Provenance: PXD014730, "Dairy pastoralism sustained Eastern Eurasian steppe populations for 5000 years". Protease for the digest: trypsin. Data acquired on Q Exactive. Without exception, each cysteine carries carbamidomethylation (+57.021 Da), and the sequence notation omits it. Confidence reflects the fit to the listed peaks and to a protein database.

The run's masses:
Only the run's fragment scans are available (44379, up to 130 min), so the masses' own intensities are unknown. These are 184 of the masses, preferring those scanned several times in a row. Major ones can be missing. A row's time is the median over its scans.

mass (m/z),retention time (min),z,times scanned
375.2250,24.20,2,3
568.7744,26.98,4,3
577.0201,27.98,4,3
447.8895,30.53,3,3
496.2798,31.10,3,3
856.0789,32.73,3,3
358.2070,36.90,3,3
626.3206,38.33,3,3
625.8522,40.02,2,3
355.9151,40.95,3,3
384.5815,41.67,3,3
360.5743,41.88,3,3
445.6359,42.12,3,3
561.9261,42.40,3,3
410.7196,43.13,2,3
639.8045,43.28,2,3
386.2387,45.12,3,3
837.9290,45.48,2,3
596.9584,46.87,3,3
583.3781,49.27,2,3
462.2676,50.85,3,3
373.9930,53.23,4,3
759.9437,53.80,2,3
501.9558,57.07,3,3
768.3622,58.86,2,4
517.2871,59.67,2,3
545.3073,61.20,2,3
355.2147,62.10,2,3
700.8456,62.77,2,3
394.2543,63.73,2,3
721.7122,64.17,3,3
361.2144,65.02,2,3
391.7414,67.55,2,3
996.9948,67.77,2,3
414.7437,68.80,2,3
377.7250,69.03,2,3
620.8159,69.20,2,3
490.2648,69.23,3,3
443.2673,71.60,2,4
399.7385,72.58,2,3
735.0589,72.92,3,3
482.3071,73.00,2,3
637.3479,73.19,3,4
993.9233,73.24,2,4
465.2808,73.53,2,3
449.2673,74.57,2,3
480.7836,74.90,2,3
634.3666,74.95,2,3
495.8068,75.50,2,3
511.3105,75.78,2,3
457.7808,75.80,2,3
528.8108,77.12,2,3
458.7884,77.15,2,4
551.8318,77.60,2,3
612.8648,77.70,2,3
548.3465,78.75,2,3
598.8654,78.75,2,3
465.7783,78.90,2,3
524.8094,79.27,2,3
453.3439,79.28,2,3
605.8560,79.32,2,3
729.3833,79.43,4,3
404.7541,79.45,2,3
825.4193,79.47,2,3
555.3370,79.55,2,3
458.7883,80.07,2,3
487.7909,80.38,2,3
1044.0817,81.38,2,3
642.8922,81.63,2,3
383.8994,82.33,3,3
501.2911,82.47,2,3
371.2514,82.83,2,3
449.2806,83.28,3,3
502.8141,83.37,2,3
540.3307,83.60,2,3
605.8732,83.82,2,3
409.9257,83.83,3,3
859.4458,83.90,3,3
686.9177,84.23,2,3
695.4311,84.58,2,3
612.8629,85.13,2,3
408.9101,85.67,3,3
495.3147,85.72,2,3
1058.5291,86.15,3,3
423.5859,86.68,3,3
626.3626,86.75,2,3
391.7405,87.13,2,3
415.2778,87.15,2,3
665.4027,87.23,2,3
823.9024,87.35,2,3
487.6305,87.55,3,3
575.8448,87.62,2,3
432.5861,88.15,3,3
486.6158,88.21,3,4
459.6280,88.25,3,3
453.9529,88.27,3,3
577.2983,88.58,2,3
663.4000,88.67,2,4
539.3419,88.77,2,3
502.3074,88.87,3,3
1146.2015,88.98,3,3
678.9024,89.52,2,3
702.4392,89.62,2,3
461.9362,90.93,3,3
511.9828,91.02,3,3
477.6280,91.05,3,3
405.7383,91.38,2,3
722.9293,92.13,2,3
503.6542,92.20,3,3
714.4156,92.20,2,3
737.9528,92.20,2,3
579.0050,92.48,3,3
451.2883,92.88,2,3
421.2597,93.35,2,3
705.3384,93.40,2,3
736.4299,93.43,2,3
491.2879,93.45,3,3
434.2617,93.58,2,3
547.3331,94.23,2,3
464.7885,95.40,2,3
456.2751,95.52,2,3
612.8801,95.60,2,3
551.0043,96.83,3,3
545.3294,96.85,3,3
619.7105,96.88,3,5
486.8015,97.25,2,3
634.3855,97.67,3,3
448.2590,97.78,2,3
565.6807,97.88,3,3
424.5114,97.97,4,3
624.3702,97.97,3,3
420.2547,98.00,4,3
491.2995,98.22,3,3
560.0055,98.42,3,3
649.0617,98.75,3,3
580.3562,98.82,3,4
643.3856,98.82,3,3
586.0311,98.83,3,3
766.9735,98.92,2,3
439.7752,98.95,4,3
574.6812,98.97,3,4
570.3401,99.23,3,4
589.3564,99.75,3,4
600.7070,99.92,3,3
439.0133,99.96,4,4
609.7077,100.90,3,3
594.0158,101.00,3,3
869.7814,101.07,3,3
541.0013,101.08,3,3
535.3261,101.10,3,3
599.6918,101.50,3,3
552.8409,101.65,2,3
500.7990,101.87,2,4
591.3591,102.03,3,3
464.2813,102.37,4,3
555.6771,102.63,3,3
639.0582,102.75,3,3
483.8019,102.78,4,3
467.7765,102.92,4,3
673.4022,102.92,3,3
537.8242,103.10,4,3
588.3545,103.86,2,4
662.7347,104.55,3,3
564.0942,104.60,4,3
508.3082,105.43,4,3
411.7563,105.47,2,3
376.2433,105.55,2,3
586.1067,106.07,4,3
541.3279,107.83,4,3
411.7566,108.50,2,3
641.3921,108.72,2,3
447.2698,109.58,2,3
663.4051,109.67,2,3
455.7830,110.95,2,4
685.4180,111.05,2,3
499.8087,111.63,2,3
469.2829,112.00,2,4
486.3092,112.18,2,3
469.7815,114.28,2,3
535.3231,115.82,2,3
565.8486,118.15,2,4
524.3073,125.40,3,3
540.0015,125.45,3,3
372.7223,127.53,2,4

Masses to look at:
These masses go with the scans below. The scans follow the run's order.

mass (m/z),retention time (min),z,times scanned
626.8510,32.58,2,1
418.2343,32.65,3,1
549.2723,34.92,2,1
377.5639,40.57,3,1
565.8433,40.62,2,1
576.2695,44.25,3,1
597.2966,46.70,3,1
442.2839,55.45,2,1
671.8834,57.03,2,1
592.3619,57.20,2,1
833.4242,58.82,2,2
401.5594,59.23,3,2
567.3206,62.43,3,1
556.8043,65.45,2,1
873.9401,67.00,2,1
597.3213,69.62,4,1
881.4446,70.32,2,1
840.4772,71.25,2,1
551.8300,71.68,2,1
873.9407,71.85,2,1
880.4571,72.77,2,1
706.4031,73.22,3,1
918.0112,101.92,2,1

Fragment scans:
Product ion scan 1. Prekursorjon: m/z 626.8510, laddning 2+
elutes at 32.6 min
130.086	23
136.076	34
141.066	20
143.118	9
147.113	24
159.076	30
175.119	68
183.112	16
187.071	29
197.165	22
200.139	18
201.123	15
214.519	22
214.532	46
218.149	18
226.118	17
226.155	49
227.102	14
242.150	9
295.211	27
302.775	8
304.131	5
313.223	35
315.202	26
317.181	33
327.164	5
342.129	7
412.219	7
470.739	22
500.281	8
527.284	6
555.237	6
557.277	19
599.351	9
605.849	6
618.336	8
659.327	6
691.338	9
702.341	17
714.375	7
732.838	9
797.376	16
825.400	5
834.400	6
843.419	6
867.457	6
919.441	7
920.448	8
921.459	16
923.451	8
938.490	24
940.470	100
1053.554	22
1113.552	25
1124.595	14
Peak annotations: y2+ (218.149), y3+ (315.202), y5+ (500.281), y6+ (599.351), y7+ (714.375), y8+ (843.419), y9+ (940.470), y9++ (470.739), y10+ (1053.554), y10++ (527.284), y11+ (1124.595), b2+ (200.139), b3+ (313.223), b8+ (867.457), b9+ (938.490), y2-NH3+ (201.123), y8-H2O+ (825.400), y9-NH3+ (923.451), b2-NH3+ (183.112), b3-H2O+ (295.211), b9-NH3+ (921.459), parent-NH3++ (618.336), int. PK (226.155), int. PE (227.102), int. PED (342.129), int. PEDVN (555.237)
Proposed peptides:
1. KALPEDVNAPKA (confidence 99%)

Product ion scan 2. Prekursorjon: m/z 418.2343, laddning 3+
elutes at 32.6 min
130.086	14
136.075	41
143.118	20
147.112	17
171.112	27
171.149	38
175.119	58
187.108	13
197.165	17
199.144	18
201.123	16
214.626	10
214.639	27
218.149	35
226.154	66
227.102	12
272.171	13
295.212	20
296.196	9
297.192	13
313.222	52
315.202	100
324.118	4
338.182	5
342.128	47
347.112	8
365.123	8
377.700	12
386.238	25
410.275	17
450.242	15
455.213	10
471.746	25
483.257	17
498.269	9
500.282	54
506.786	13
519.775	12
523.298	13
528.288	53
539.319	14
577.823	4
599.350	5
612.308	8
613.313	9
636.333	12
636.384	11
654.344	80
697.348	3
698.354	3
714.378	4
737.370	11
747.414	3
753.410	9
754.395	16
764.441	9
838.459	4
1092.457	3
Same neutral mass as scan 1, at another charge and at about the same time. Shared peaks include scan 1's b3+, y2+, y3+, y5+, y6+ and y7+.
Peak annotations: y2+ (218.149), y3+ (315.202), y4+ (386.238), y5+ (500.282), y6+ (599.350), y7+ (714.378), b3+ (313.222), b4+ (410.275), b5+ (539.319), b6+ (654.344), b7+ (753.410), y2-NH3+ (201.123), y3-H2O+ (297.192), y5-NH3+ (483.257), y7-NH3+ (697.348), b3-H2O+ (295.212), b3-NH3+ (296.196), b6-H2O+ (636.333), int. PED-H2O (324.118), int. PED (342.128), int. LPED (455.213)
Proposed peptides:
1. KALPEDVNAPKA (confidence 99%)

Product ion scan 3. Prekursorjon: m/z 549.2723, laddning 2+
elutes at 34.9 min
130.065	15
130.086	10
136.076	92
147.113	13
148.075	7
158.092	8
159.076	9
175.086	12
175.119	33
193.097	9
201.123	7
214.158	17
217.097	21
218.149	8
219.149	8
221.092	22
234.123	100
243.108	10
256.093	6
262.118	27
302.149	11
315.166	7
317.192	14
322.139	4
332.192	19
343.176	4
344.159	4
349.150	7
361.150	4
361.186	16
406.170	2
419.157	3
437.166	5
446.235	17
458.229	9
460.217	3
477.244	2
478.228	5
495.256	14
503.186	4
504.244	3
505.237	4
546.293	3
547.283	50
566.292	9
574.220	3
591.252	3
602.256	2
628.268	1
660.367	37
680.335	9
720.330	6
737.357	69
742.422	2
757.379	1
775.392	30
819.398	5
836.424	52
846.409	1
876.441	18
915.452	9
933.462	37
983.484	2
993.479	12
Peak annotations: y1+ (175.119), y3+ (317.192), y4+ (446.235), y5+ (547.283), y6+ (660.367), y7+ (775.392), y8+ (876.441), y9+ (933.462), b2+ (221.092), b3+ (322.139), b4+ (437.166), y1-NH3+ (158.092), y7-H2O+ (757.379), y9-H2O+ (915.452), y9-H2O++ (458.229), b4-H2O+ (419.157), a2+ (193.097), int. GT (159.076), immonium Y (136.076)
Proposed peptides:
1. YGTDLTEAAR picked at isotope +1 (confidence 90%)

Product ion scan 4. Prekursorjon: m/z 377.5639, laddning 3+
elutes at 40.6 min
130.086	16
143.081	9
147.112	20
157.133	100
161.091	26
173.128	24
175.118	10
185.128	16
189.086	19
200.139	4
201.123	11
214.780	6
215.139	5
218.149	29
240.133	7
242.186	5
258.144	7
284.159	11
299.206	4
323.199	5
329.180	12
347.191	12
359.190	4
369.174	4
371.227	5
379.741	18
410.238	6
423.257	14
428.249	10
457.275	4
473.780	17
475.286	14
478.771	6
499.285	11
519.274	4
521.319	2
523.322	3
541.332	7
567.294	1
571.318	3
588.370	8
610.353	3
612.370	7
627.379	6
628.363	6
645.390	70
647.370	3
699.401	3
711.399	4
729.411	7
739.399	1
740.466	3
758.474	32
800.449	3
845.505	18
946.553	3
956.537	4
Peak annotations: y1+ (147.112), y2+ (218.149), y3+ (347.191), y4+ (475.286), y5+ (588.370), y6+ (645.390), y6++ (323.199), y7+ (758.474), y7++ (379.741), y8+ (845.505), y8++ (423.257), y9+ (946.553), y9++ (473.780), b2+ (185.128), y1-NH3+ (130.086), y2-H2O+ (200.139), y2-NH3+ (201.123), y3-H2O+ (329.180), y4-H2O+ (457.275), y6-H2O+ (627.379), y6-NH3+ (628.363), y7-H2O+ (740.466), y7-NH3++ (371.227), y10-H2O++ (521.319), a2+ (157.133), int. TS-CO (161.091), int. TS (189.086), int. LT (215.139), int. KE-H2O (240.133), int. LK (242.186), int. KE (258.144), int. GLK (299.206), int. TSLG (359.190), int. GLKE (428.249)
Proposed peptides:
1. ALTSLGLKEAK (confidence 99%)

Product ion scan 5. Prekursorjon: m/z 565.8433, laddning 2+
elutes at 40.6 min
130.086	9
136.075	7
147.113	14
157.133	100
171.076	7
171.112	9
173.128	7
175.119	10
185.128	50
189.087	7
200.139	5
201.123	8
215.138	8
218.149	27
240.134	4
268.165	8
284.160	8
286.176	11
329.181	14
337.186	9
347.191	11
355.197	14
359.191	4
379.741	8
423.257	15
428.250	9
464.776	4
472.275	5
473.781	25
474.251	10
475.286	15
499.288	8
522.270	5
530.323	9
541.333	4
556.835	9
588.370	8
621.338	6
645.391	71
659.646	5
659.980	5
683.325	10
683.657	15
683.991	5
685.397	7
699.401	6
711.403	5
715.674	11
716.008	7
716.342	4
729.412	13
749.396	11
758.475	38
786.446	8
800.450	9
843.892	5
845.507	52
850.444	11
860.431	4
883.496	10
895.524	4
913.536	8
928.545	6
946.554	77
The same neutral mass as scan 4, in a different charge state and at about the same time. Shared peaks include scan 4's y5+, y6+, y7+, y7++, y8+, y8++, y9+ and y9++.
Peak annotations: y1+ (147.113), y2+ (218.149), y3+ (347.191), y4+ (475.286), y5+ (588.370), y6+ (645.391), y7+ (758.475), y7++ (379.741), y8+ (845.507), y8++ (423.257), y9+ (946.554), y9++ (473.781), y10++ (530.323), b2+ (185.128), b3+ (286.176), b9+ (913.536), y1-NH3+ (130.086), y2-H2O+ (200.139), y2-NH3+ (201.123), y3-H2O+ (329.181), y9-H2O+ (928.545), y9-H2O++ (464.776), b3-H2O+ (268.165), b4-H2O+ (355.197), b9-H2O+ (895.524), a2+ (157.133), parent-H2O++ (556.835), int. TS-H2O (171.076), int. LG (171.112), int. TS (189.087), int. LT (215.138), int. TSLG (359.191), int. GLKE (428.250)
Proposed peptides:
1. ALTSLGLKEAK (confidence 99%)

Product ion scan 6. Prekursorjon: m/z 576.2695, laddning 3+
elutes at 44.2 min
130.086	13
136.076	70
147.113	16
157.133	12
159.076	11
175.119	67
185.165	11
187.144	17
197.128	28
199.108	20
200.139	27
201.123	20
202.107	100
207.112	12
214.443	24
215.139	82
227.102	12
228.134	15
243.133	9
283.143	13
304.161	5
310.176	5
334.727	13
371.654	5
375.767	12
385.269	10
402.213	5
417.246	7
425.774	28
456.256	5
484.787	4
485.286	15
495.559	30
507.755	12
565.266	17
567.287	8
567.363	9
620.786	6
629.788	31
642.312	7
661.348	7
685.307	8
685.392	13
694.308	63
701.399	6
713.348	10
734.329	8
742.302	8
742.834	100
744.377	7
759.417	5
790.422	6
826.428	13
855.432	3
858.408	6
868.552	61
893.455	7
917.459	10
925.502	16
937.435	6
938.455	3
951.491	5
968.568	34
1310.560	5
Peak annotations: y1+ (175.119), y2+ (304.161), y3+ (417.246), y7++ (507.755), y8++ (565.266), y9++ (629.788), y10++ (694.308), y11++ (742.834), y11+++ (495.559), b2+ (243.133), b10+ (1310.560), y9-H2O++ (620.786), y10-H2O++ (685.307), y11-NH3++ (734.329), a2+ (215.139), int. PE-CO (199.108), int. PE (227.102), int. PEEDRD (742.302), immonium Y (136.076)
Proposed peptides:
1. EIPEEDRDYYLER (confidence 99%)

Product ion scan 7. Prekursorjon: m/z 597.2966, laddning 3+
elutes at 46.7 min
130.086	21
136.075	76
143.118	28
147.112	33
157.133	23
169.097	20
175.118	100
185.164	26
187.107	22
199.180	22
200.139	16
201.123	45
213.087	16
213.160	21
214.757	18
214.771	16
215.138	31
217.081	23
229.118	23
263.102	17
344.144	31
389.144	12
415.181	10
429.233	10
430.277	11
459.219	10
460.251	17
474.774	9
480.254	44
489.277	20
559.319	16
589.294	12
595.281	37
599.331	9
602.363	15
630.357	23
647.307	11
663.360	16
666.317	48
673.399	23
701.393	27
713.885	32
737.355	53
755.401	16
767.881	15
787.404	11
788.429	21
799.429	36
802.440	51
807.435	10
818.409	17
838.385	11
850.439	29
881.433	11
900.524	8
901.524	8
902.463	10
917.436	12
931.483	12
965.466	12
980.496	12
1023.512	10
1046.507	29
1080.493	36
Peak annotations: y1+ (175.118), y4+ (460.251), y5+ (589.294), y7+ (799.429), y10++ (599.331), y11++ (663.360), y12++ (713.885), y13++ (787.404), b2+ (217.081), y13-CH4SO++ (755.401)
Proposed peptides:
1. DTM[+15.9949]TQERIPLEGVER (confidence 99%)

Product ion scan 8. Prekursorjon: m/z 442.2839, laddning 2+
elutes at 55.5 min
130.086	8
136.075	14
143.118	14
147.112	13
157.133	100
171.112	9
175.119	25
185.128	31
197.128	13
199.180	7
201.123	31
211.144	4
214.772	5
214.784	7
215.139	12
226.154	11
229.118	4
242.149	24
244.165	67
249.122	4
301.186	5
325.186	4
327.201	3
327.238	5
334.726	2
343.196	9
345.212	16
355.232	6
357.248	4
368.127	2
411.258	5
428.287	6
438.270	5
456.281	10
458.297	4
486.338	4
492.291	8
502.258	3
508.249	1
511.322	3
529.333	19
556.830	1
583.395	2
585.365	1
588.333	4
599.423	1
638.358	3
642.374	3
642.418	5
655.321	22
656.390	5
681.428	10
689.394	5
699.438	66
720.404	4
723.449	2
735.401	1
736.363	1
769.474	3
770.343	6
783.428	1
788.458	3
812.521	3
Peak annotations: y1+ (147.112), y2+ (244.165), y3+ (345.212), y4+ (458.297), y5+ (529.333), y6+ (642.418), y7+ (699.438), y8+ (812.521), b2+ (185.128), b3+ (242.149), b4+ (355.232), y1-NH3+ (130.086), y2-H2O+ (226.154), y3-H2O+ (327.201), y5-H2O+ (511.322), y7-H2O+ (681.428), a2+ (157.133), a4+ (327.238), int. LG-CO (143.118), int. LG (171.112), int. LT-H2O (197.128), int. LT (215.139)
Proposed peptides:
1. ALGLALTPK (confidence 99%)

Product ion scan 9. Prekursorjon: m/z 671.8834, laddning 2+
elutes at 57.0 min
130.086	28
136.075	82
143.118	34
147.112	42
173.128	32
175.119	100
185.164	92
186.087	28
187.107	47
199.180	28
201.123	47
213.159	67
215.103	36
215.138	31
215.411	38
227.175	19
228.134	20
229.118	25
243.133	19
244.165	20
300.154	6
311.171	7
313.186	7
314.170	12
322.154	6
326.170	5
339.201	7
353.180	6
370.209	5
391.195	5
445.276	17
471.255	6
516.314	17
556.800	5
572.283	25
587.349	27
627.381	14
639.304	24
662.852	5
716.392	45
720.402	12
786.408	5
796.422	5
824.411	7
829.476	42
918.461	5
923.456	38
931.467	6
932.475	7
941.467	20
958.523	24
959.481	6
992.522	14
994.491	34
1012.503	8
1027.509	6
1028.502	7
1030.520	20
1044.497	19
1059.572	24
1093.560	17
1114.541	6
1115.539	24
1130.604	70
Peak annotations: y1+ (147.112), y5+ (445.276), y6+ (516.314), y7+ (587.349), y8+ (716.392), y9+ (829.476), y10+ (958.523), y11+ (1059.572), y12+ (1130.604), b2+ (213.159), y1-NH3+ (130.086), y2-NH3+ (201.123), y10-NH3++ (471.255), y12-H2O++ (556.800), a2+ (185.164), int. AGG (186.087), int. GGL (228.134), int. IEA (314.170)
Proposed peptides:
1. LVATEIEAAGGLAK (confidence 99%)

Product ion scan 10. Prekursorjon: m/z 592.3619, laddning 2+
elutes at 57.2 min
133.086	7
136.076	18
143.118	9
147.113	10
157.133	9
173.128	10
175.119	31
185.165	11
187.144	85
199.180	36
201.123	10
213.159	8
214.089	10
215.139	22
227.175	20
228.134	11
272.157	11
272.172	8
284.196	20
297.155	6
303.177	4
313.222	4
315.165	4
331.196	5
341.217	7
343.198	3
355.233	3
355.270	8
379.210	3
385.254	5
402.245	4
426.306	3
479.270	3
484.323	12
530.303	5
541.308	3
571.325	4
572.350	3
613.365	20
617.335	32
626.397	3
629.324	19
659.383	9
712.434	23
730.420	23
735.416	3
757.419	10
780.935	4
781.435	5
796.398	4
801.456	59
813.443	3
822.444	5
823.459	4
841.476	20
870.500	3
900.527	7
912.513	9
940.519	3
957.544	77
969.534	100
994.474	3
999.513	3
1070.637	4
Peak annotations: y1+ (175.119), y2+ (303.177), y3+ (402.245), y4+ (530.303), y5+ (617.335), y6+ (730.420), y7+ (801.456), y8+ (900.527), y9+ (957.544), y10+ (1070.637), b2+ (227.175), b3+ (284.196), y9-NH3+ (940.519), a2+ (199.180), int. GVA (228.134), int. SQV-H2O (297.155), int. SQV (315.165), int. LGVA (341.217)
Proposed peptides:
1. LLGVAISQVQR (confidence 99%)

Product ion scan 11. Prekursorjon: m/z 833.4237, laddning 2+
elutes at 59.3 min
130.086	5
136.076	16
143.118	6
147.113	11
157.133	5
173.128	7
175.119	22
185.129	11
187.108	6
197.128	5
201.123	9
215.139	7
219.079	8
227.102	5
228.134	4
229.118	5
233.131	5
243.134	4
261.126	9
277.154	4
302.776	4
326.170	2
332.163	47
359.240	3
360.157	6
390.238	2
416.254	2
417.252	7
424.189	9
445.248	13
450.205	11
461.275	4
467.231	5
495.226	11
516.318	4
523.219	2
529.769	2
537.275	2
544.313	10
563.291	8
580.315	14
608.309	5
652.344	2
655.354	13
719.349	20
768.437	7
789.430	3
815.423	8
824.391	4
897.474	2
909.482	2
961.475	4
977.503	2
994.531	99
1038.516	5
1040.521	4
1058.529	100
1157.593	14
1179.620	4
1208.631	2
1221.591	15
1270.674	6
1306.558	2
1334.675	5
Peak annotations: y1+ (175.119), y6+ (719.349), y8+ (961.475), y9+ (1058.529), y9++ (529.769), y10+ (1221.591), y11+ (1334.675), b2+ (185.129), b3+ (332.163), b4+ (445.248), b5+ (608.309), y6-CH4SO+ (655.354), y7-CH4SO+ (768.437), y8-CH4SO+ (897.474), y9-CH4SO+ (994.531), y9-H2O+ (1040.521), y10-CH4SO+ (1157.593), y11-CH4SO+ (1270.674), b5-CH4SO+ (544.313), a2+ (157.133), a4+ (417.252), a5+ (580.315), int. EI-CO (215.139), int. AM[+15.9949] (219.079), int. PE (227.102), int. M[+15.9949]L-CO (233.131), int. EI (243.134), int. M[+15.9949]L (261.126), int. LY (277.154), int. M[+15.9949]LY (424.189), int. AM[+15.9949]LY (495.226), immonium Y (136.076)
Proposed peptides:
1. LAM[+15.9949]LYPEIPAM[+15.9949]QTR (confidence 99%)

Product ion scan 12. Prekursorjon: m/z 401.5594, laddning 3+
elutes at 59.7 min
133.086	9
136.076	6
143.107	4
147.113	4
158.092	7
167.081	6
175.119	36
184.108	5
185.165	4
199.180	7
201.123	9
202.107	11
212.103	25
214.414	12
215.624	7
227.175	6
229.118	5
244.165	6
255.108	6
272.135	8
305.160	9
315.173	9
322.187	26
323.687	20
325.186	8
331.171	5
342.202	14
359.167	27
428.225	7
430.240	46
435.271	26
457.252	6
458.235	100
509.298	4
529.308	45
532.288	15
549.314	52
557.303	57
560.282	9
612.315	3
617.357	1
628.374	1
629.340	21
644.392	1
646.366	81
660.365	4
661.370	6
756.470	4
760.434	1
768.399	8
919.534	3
Peak annotations: y1+ (175.119), y2+ (322.187), y3+ (435.271), y4+ (549.314), y5+ (646.366), y5++ (323.687), b2+ (272.135), b3+ (359.167), b4+ (458.235), b5+ (557.303), b7+ (768.399), y1-NH3+ (158.092), y2-NH3+ (305.160), y4-NH3+ (532.288), y5-NH3+ (629.340), y5-NH3++ (315.173), b2-NH3+ (255.108), a3+ (331.171), a4+ (430.240), a5+ (529.308), int. PN-CO (184.108), int. PN (212.103), int. PNI (325.186)
Proposed peptides:
1. DRSVVPNIFR (confidence 99%)

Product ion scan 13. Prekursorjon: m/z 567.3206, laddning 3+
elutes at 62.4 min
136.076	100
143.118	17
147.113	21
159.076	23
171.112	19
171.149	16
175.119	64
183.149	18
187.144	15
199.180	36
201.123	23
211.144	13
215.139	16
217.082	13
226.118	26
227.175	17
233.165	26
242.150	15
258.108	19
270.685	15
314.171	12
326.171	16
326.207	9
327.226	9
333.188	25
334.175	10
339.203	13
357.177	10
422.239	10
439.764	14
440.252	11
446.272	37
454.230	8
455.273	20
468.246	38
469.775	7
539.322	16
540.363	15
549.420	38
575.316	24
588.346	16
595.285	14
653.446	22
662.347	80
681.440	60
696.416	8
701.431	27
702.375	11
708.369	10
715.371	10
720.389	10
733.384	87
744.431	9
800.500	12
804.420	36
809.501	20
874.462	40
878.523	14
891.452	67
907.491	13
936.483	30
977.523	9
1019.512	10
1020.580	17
Peak annotations: y1+ (175.119), y3+ (333.188), y4+ (446.272), y5+ (575.316), y6+ (662.347), y7+ (733.384), y8+ (804.420), y9+ (891.452), y10+ (1019.512), b4+ (455.273), b6+ (681.440), b7+ (809.501), y7-H2O+ (715.371), b8-H2O+ (878.523), b8-H2O++ (439.764), b8-NH3++ (440.252), a6+ (653.446), int. SA (159.076), int. LL-CO (199.180), int. SE (217.082), int. LL (227.175), int. LQ (242.150), int. ELA (314.171)
Proposed peptides:
1. IRNALLQSAASELASR (confidence 99%)

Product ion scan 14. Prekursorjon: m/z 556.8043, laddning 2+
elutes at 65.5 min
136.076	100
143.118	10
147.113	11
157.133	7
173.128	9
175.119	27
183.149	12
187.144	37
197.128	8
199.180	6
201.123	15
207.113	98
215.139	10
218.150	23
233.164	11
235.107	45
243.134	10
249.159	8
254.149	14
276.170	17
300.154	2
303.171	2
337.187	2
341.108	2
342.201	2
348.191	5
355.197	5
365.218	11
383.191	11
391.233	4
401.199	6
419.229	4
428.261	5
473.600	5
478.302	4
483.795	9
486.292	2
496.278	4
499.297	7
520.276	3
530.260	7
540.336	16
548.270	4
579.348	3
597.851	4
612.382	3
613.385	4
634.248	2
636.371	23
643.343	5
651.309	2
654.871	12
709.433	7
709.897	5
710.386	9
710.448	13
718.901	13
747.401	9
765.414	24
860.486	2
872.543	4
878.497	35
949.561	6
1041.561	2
Peak annotations: y2+ (218.150), y3+ (365.218), y4+ (478.302), y5+ (579.348), y6+ (636.371), y7+ (765.414), y8+ (878.497), y9+ (1041.561), b2+ (235.107), b3+ (348.191), y2-NH3+ (201.123), y7-H2O+ (747.401), y8-H2O+ (860.486), a2+ (207.113), int. TL-CO (187.144), int. TL-H2O (197.128), int. TL (215.139), int. LE (243.134), int. FK (276.170), int. LEG (300.154), int. GTLF (419.229), immonium Y (136.076)
Proposed peptides:
1. AYLEGTLFKA (confidence 99%)

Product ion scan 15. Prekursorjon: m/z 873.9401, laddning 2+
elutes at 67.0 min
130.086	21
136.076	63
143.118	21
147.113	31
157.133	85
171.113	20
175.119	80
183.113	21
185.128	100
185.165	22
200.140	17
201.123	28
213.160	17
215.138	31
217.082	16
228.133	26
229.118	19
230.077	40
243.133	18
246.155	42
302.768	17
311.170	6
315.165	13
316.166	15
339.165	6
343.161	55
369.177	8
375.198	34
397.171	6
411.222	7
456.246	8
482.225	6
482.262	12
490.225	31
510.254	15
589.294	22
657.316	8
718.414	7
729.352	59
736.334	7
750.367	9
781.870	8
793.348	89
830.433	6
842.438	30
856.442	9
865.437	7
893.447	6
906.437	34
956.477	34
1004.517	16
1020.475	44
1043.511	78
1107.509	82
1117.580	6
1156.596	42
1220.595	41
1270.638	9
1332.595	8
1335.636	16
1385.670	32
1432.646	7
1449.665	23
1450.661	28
Peak annotations: y1+ (175.119), y2+ (246.155), y3+ (375.198), y4+ (490.225), y5+ (589.294), y6+ (736.334), y7+ (793.348), y8+ (906.437), y9+ (1020.475), y10+ (1107.509), y11+ (1220.595), y13+ (1449.665), y14++ (781.870), b2+ (185.128), y7-CH4SO+ (729.352), y8-CH4SO+ (842.438), y9-CH4SO+ (956.477), y10-CH4SO+ (1043.511), y11-CH4SO+ (1156.596), y13-CH4SO+ (1385.670), y13-NH3+ (1432.646), b5-NH3+ (510.254), a2+ (157.133), int. LG-CO (143.118), int. LG (171.113), int. LS-H2O (183.113), int. LN-CO (200.140), int. LS (201.123), int. LN (228.133), int. N[+0.9840]L (229.118), int. NN[+0.9840] (230.077), int. LSN (315.165), int. LNN[+0.9840] (343.161), int. LLNN[+0.9840] (456.246), y13+ isotope (1450.661)
Proposed peptides:
1. ALLNN[+0.9840]LSNLGM[+15.9949]VDEAR (confidence 85%)
2. ALLN[+0.9840]NLSNLGM[+15.9949]VDEAR (confidence 15%)
These differ only in where the modification sits.

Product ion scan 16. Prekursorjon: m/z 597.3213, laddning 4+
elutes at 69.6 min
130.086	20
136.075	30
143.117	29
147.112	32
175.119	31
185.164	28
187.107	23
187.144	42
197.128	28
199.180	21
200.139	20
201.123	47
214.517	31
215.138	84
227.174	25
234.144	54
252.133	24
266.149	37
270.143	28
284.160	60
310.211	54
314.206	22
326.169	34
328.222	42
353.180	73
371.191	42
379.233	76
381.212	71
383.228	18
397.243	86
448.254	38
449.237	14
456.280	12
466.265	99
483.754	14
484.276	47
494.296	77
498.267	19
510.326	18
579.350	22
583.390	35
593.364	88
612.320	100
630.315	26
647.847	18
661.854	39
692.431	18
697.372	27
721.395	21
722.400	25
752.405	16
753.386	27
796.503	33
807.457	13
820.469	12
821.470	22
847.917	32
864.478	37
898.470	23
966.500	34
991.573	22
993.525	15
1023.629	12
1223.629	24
Peak annotations: none
Proposed peptides: none found

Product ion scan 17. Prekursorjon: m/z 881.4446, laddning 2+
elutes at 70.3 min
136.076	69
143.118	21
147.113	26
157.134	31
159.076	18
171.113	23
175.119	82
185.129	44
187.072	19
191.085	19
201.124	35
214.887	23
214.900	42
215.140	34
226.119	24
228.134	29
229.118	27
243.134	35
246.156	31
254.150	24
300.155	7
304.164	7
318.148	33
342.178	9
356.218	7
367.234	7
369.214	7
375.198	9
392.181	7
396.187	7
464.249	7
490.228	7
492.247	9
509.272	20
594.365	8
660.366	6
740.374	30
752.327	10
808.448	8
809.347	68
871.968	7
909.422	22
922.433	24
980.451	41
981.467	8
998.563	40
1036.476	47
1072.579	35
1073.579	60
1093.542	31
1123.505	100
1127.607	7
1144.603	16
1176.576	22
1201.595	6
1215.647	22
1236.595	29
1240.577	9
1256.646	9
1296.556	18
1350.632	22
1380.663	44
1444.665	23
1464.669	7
Compared with scan 15, the neutral mass is about 15.01 Da heavier. The peaks in common include that scan's b2+, y1+, y2+, y3+ and y4+. Shifted by that mass: scan 15's y13+ to 1464.669.
Peak annotations: y1+ (175.119), y2+ (246.156), y3+ (375.198), y4+ (490.228), y6+ (752.327), y7+ (809.347), y8+ (922.433), y9+ (1036.476), y10+ (1123.505), y11+ (1236.595), y12+ (1350.632), y13+ (1464.669), b2+ (185.129), b5-NH3+ (509.272), a2+ (157.134), int. LNN (342.178)
Proposed peptides:
1. ALLNNLSNLGM[+31.9898]VDEAR (confidence 90%)

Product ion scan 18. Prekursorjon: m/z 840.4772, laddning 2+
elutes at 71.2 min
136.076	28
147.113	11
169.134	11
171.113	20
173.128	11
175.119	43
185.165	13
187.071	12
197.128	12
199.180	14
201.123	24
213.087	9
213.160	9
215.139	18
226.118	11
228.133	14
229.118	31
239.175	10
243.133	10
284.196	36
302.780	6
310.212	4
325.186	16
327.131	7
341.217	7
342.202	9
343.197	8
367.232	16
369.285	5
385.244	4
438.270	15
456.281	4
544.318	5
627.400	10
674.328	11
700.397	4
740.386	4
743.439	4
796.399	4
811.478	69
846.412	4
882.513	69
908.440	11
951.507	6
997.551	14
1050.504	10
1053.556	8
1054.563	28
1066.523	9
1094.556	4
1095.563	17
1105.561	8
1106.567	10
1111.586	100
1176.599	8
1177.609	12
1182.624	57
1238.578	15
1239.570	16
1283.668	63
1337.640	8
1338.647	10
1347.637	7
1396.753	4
Peak annotations: y1+ (175.119), y5+ (544.318), y8+ (811.478), y9+ (882.513), y10+ (997.551), y11+ (1054.563), y12+ (1111.586), y13+ (1182.624), y14+ (1283.668), y15+ (1396.753), b2+ (171.113), b3+ (284.196), y12-NH3+ (1094.556), int. DA (187.071), int. LT-H2O (197.128), int. LT (215.139), int. APG (226.118), int. LN (228.133), int. LTAG (343.197), int. GILT (385.244)
Proposed peptides:
1. IGILTAGGDAPGLNAAIR (confidence 99%)

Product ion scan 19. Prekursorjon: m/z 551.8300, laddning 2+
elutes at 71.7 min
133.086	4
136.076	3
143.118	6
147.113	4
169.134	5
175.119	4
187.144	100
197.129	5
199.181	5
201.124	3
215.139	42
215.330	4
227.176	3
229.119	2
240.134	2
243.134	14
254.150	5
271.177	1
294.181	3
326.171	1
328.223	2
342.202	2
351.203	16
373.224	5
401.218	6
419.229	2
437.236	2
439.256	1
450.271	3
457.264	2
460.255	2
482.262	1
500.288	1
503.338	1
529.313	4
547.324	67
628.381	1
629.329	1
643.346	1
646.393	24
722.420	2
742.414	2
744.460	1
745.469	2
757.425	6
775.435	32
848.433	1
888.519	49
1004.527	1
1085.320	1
Peak annotations: y1+ (147.113), y2+ (294.181), y3+ (351.203), y4+ (450.271), y5+ (547.324), y6+ (646.393), y7+ (775.435), y8+ (888.519), b2+ (215.139), b3+ (328.223), b4+ (457.264), y7-H2O+ (757.425), b2-H2O+ (197.129), b4-H2O+ (439.256), a2+ (187.144), int. LI-CO (199.181), int. EV-CO (201.124), int. LI (227.176), int. EV (229.119), int. IE (243.134), int. PVG (254.150), int. EVP (326.171), int. IEV (342.202), int. PVGF (401.218)
Proposed peptides:
1. TLIEVPVGFK (confidence 99%)

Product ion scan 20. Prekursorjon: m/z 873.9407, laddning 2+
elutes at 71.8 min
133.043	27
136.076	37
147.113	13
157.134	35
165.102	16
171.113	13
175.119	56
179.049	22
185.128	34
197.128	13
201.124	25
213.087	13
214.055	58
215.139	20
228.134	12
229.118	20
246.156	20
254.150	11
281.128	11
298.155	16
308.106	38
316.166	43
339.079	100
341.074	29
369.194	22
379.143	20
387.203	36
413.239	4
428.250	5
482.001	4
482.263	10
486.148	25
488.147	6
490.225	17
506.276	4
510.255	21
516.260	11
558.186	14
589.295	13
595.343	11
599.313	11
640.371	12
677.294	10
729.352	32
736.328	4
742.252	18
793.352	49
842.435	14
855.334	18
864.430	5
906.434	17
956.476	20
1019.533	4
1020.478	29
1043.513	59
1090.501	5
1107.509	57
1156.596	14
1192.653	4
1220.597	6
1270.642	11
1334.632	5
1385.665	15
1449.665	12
The same precursor as scan 15, but 5 min later. A modification may sit on another residue here, which would move the fragments between the two sites. Recurring here: scan 15's y5+, y6+, y7+, y8+, y9+, y10+, y11+ and y13+.
Peak annotations: y1+ (175.119), y2+ (246.156), y4+ (490.225), y5+ (589.295), y6+ (736.328), y7+ (793.352), y8+ (906.434), y9+ (1020.478), y10+ (1107.509), y11+ (1220.597), y12+ (1334.632), y13+ (1449.665), b2+ (185.128), b4+ (413.239), b6+ (640.371), y7-CH4SO+ (729.352), y8-CH4SO+ (842.435), y9-CH4SO+ (956.476), y10-CH4SO+ (1043.513), y11-CH4SO+ (1156.596), y12-CH4SO+ (1270.642), y13-CH4SO+ (1385.665), b5-NH3+ (510.255), a2+ (157.134), int. LSNL (428.250)
Proposed peptides:
1. ALLN[+0.9840]NLSNLGM[+15.9949]VDEAR (confidence 99%)

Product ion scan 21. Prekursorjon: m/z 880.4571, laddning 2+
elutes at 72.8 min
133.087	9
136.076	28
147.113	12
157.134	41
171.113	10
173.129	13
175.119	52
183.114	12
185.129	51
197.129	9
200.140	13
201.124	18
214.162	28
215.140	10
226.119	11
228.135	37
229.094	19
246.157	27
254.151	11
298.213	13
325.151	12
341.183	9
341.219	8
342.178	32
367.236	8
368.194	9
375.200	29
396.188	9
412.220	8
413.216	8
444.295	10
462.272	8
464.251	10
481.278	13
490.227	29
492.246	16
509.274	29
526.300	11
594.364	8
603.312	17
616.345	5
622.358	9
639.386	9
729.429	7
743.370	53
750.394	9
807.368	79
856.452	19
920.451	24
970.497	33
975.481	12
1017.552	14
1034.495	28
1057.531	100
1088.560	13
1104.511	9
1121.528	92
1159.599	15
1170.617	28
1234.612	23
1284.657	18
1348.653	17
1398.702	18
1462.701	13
Peak annotations: none
Proposed peptides: not identified

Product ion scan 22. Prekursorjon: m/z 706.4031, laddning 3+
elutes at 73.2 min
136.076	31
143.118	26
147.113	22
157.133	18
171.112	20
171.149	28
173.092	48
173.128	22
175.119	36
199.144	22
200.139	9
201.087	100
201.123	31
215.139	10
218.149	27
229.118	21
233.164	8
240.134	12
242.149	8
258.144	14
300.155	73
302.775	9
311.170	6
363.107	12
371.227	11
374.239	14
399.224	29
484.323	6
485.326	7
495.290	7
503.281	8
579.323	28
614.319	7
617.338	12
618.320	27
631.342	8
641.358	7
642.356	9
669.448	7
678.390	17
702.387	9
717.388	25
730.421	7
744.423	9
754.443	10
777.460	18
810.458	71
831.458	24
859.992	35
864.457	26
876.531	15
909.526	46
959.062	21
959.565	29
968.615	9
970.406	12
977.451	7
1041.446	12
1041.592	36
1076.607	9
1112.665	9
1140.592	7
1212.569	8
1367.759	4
Peak annotations: y1+ (147.113), y2+ (218.149), y4+ (374.239), y5+ (503.281), y6+ (631.342), y7+ (744.423), y8+ (831.458), y10+ (1041.592), y15++ (810.458), y16++ (859.992), y17++ (909.526), y18++ (959.062), b2+ (201.087), b3+ (300.155), b4+ (399.224), b10+ (1076.607), y2-H2O+ (200.139), y2-NH3+ (201.123), y6-NH3+ (614.319), b13-H2O++ (678.390), a2+ (173.092), a4+ (371.227), int. VA-CO (143.118), int. VA (171.112), int. VV-CO (171.149), int. VV (199.144), int. EV (229.118), int. LQ (242.149), int. PRPLD (579.323), y18++ isotope (959.565)
Proposed peptides:
1. AEVVVPRPLDPLSLQEGVAK (confidence 99%)

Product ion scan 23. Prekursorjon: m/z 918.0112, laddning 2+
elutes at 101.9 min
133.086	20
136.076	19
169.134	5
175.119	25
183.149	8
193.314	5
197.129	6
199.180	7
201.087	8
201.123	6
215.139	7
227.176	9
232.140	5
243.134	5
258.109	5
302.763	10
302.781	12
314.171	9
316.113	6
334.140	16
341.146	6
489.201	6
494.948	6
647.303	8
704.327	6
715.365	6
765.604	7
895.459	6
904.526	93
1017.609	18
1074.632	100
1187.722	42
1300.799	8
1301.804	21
Peak annotations: y1+ (175.119), y2+ (232.140), y8+ (904.526), y9+ (1017.609), y10+ (1074.632), y11+ (1187.722), y12+ (1300.799), b3+ (334.140), b6+ (647.303), int. TL-H2O (197.129), int. LL-CO (199.180), int. AE (201.087), int. TL (215.139), int. LL (227.176), int. EL (243.134), int. ADA (258.109), int. AEL (314.171), int. DAE (316.113), immonium Y (136.076), y12+ isotope (1301.804)
Proposed peptides:
1. FADAELLGLPYTLVVGR picked at isotope +1 (confidence 99%)

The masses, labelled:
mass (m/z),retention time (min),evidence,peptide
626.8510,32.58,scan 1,KALPEDVNAPKA
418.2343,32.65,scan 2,KALPEDVNAPKA
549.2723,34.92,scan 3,YGTDLTEAAR picked at isotope +1
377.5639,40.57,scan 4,ALTSLGLKEAK
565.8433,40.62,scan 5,ALTSLGLKEAK
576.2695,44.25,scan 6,EIPEEDRDYYLER
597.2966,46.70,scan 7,DTM[+15.9949]TQERIPLEGVER
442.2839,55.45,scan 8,ALGLALTPK
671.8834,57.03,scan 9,LVATEIEAAGGLAK
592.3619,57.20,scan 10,LLGVAISQVQR
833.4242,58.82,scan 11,LAM[+15.9949]LYPEIPAM[+15.9949]QTR
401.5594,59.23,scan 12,DRSVVPNIFR
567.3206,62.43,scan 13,IRNALLQSAASELASR
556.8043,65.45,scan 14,AYLEGTLFKA
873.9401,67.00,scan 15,ALLNN[+0.9840]LSNLGM[+15.9949]VDEAR (site uncertain)
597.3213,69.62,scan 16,unlabelled
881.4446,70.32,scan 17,ALLNNLSNLGM[+31.9898]VDEAR
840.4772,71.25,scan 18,IGILTAGGDAPGLNAAIR
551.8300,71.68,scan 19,TLIEVPVGFK
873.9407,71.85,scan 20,ALLN[+0.9840]NLSNLGM[+15.9949]VDEAR
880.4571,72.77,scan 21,unlabelled
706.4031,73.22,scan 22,AEVVVPRPLDPLSLQEGVAK
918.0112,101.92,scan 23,FADAELLGLPYTLVVGR picked at isotope +1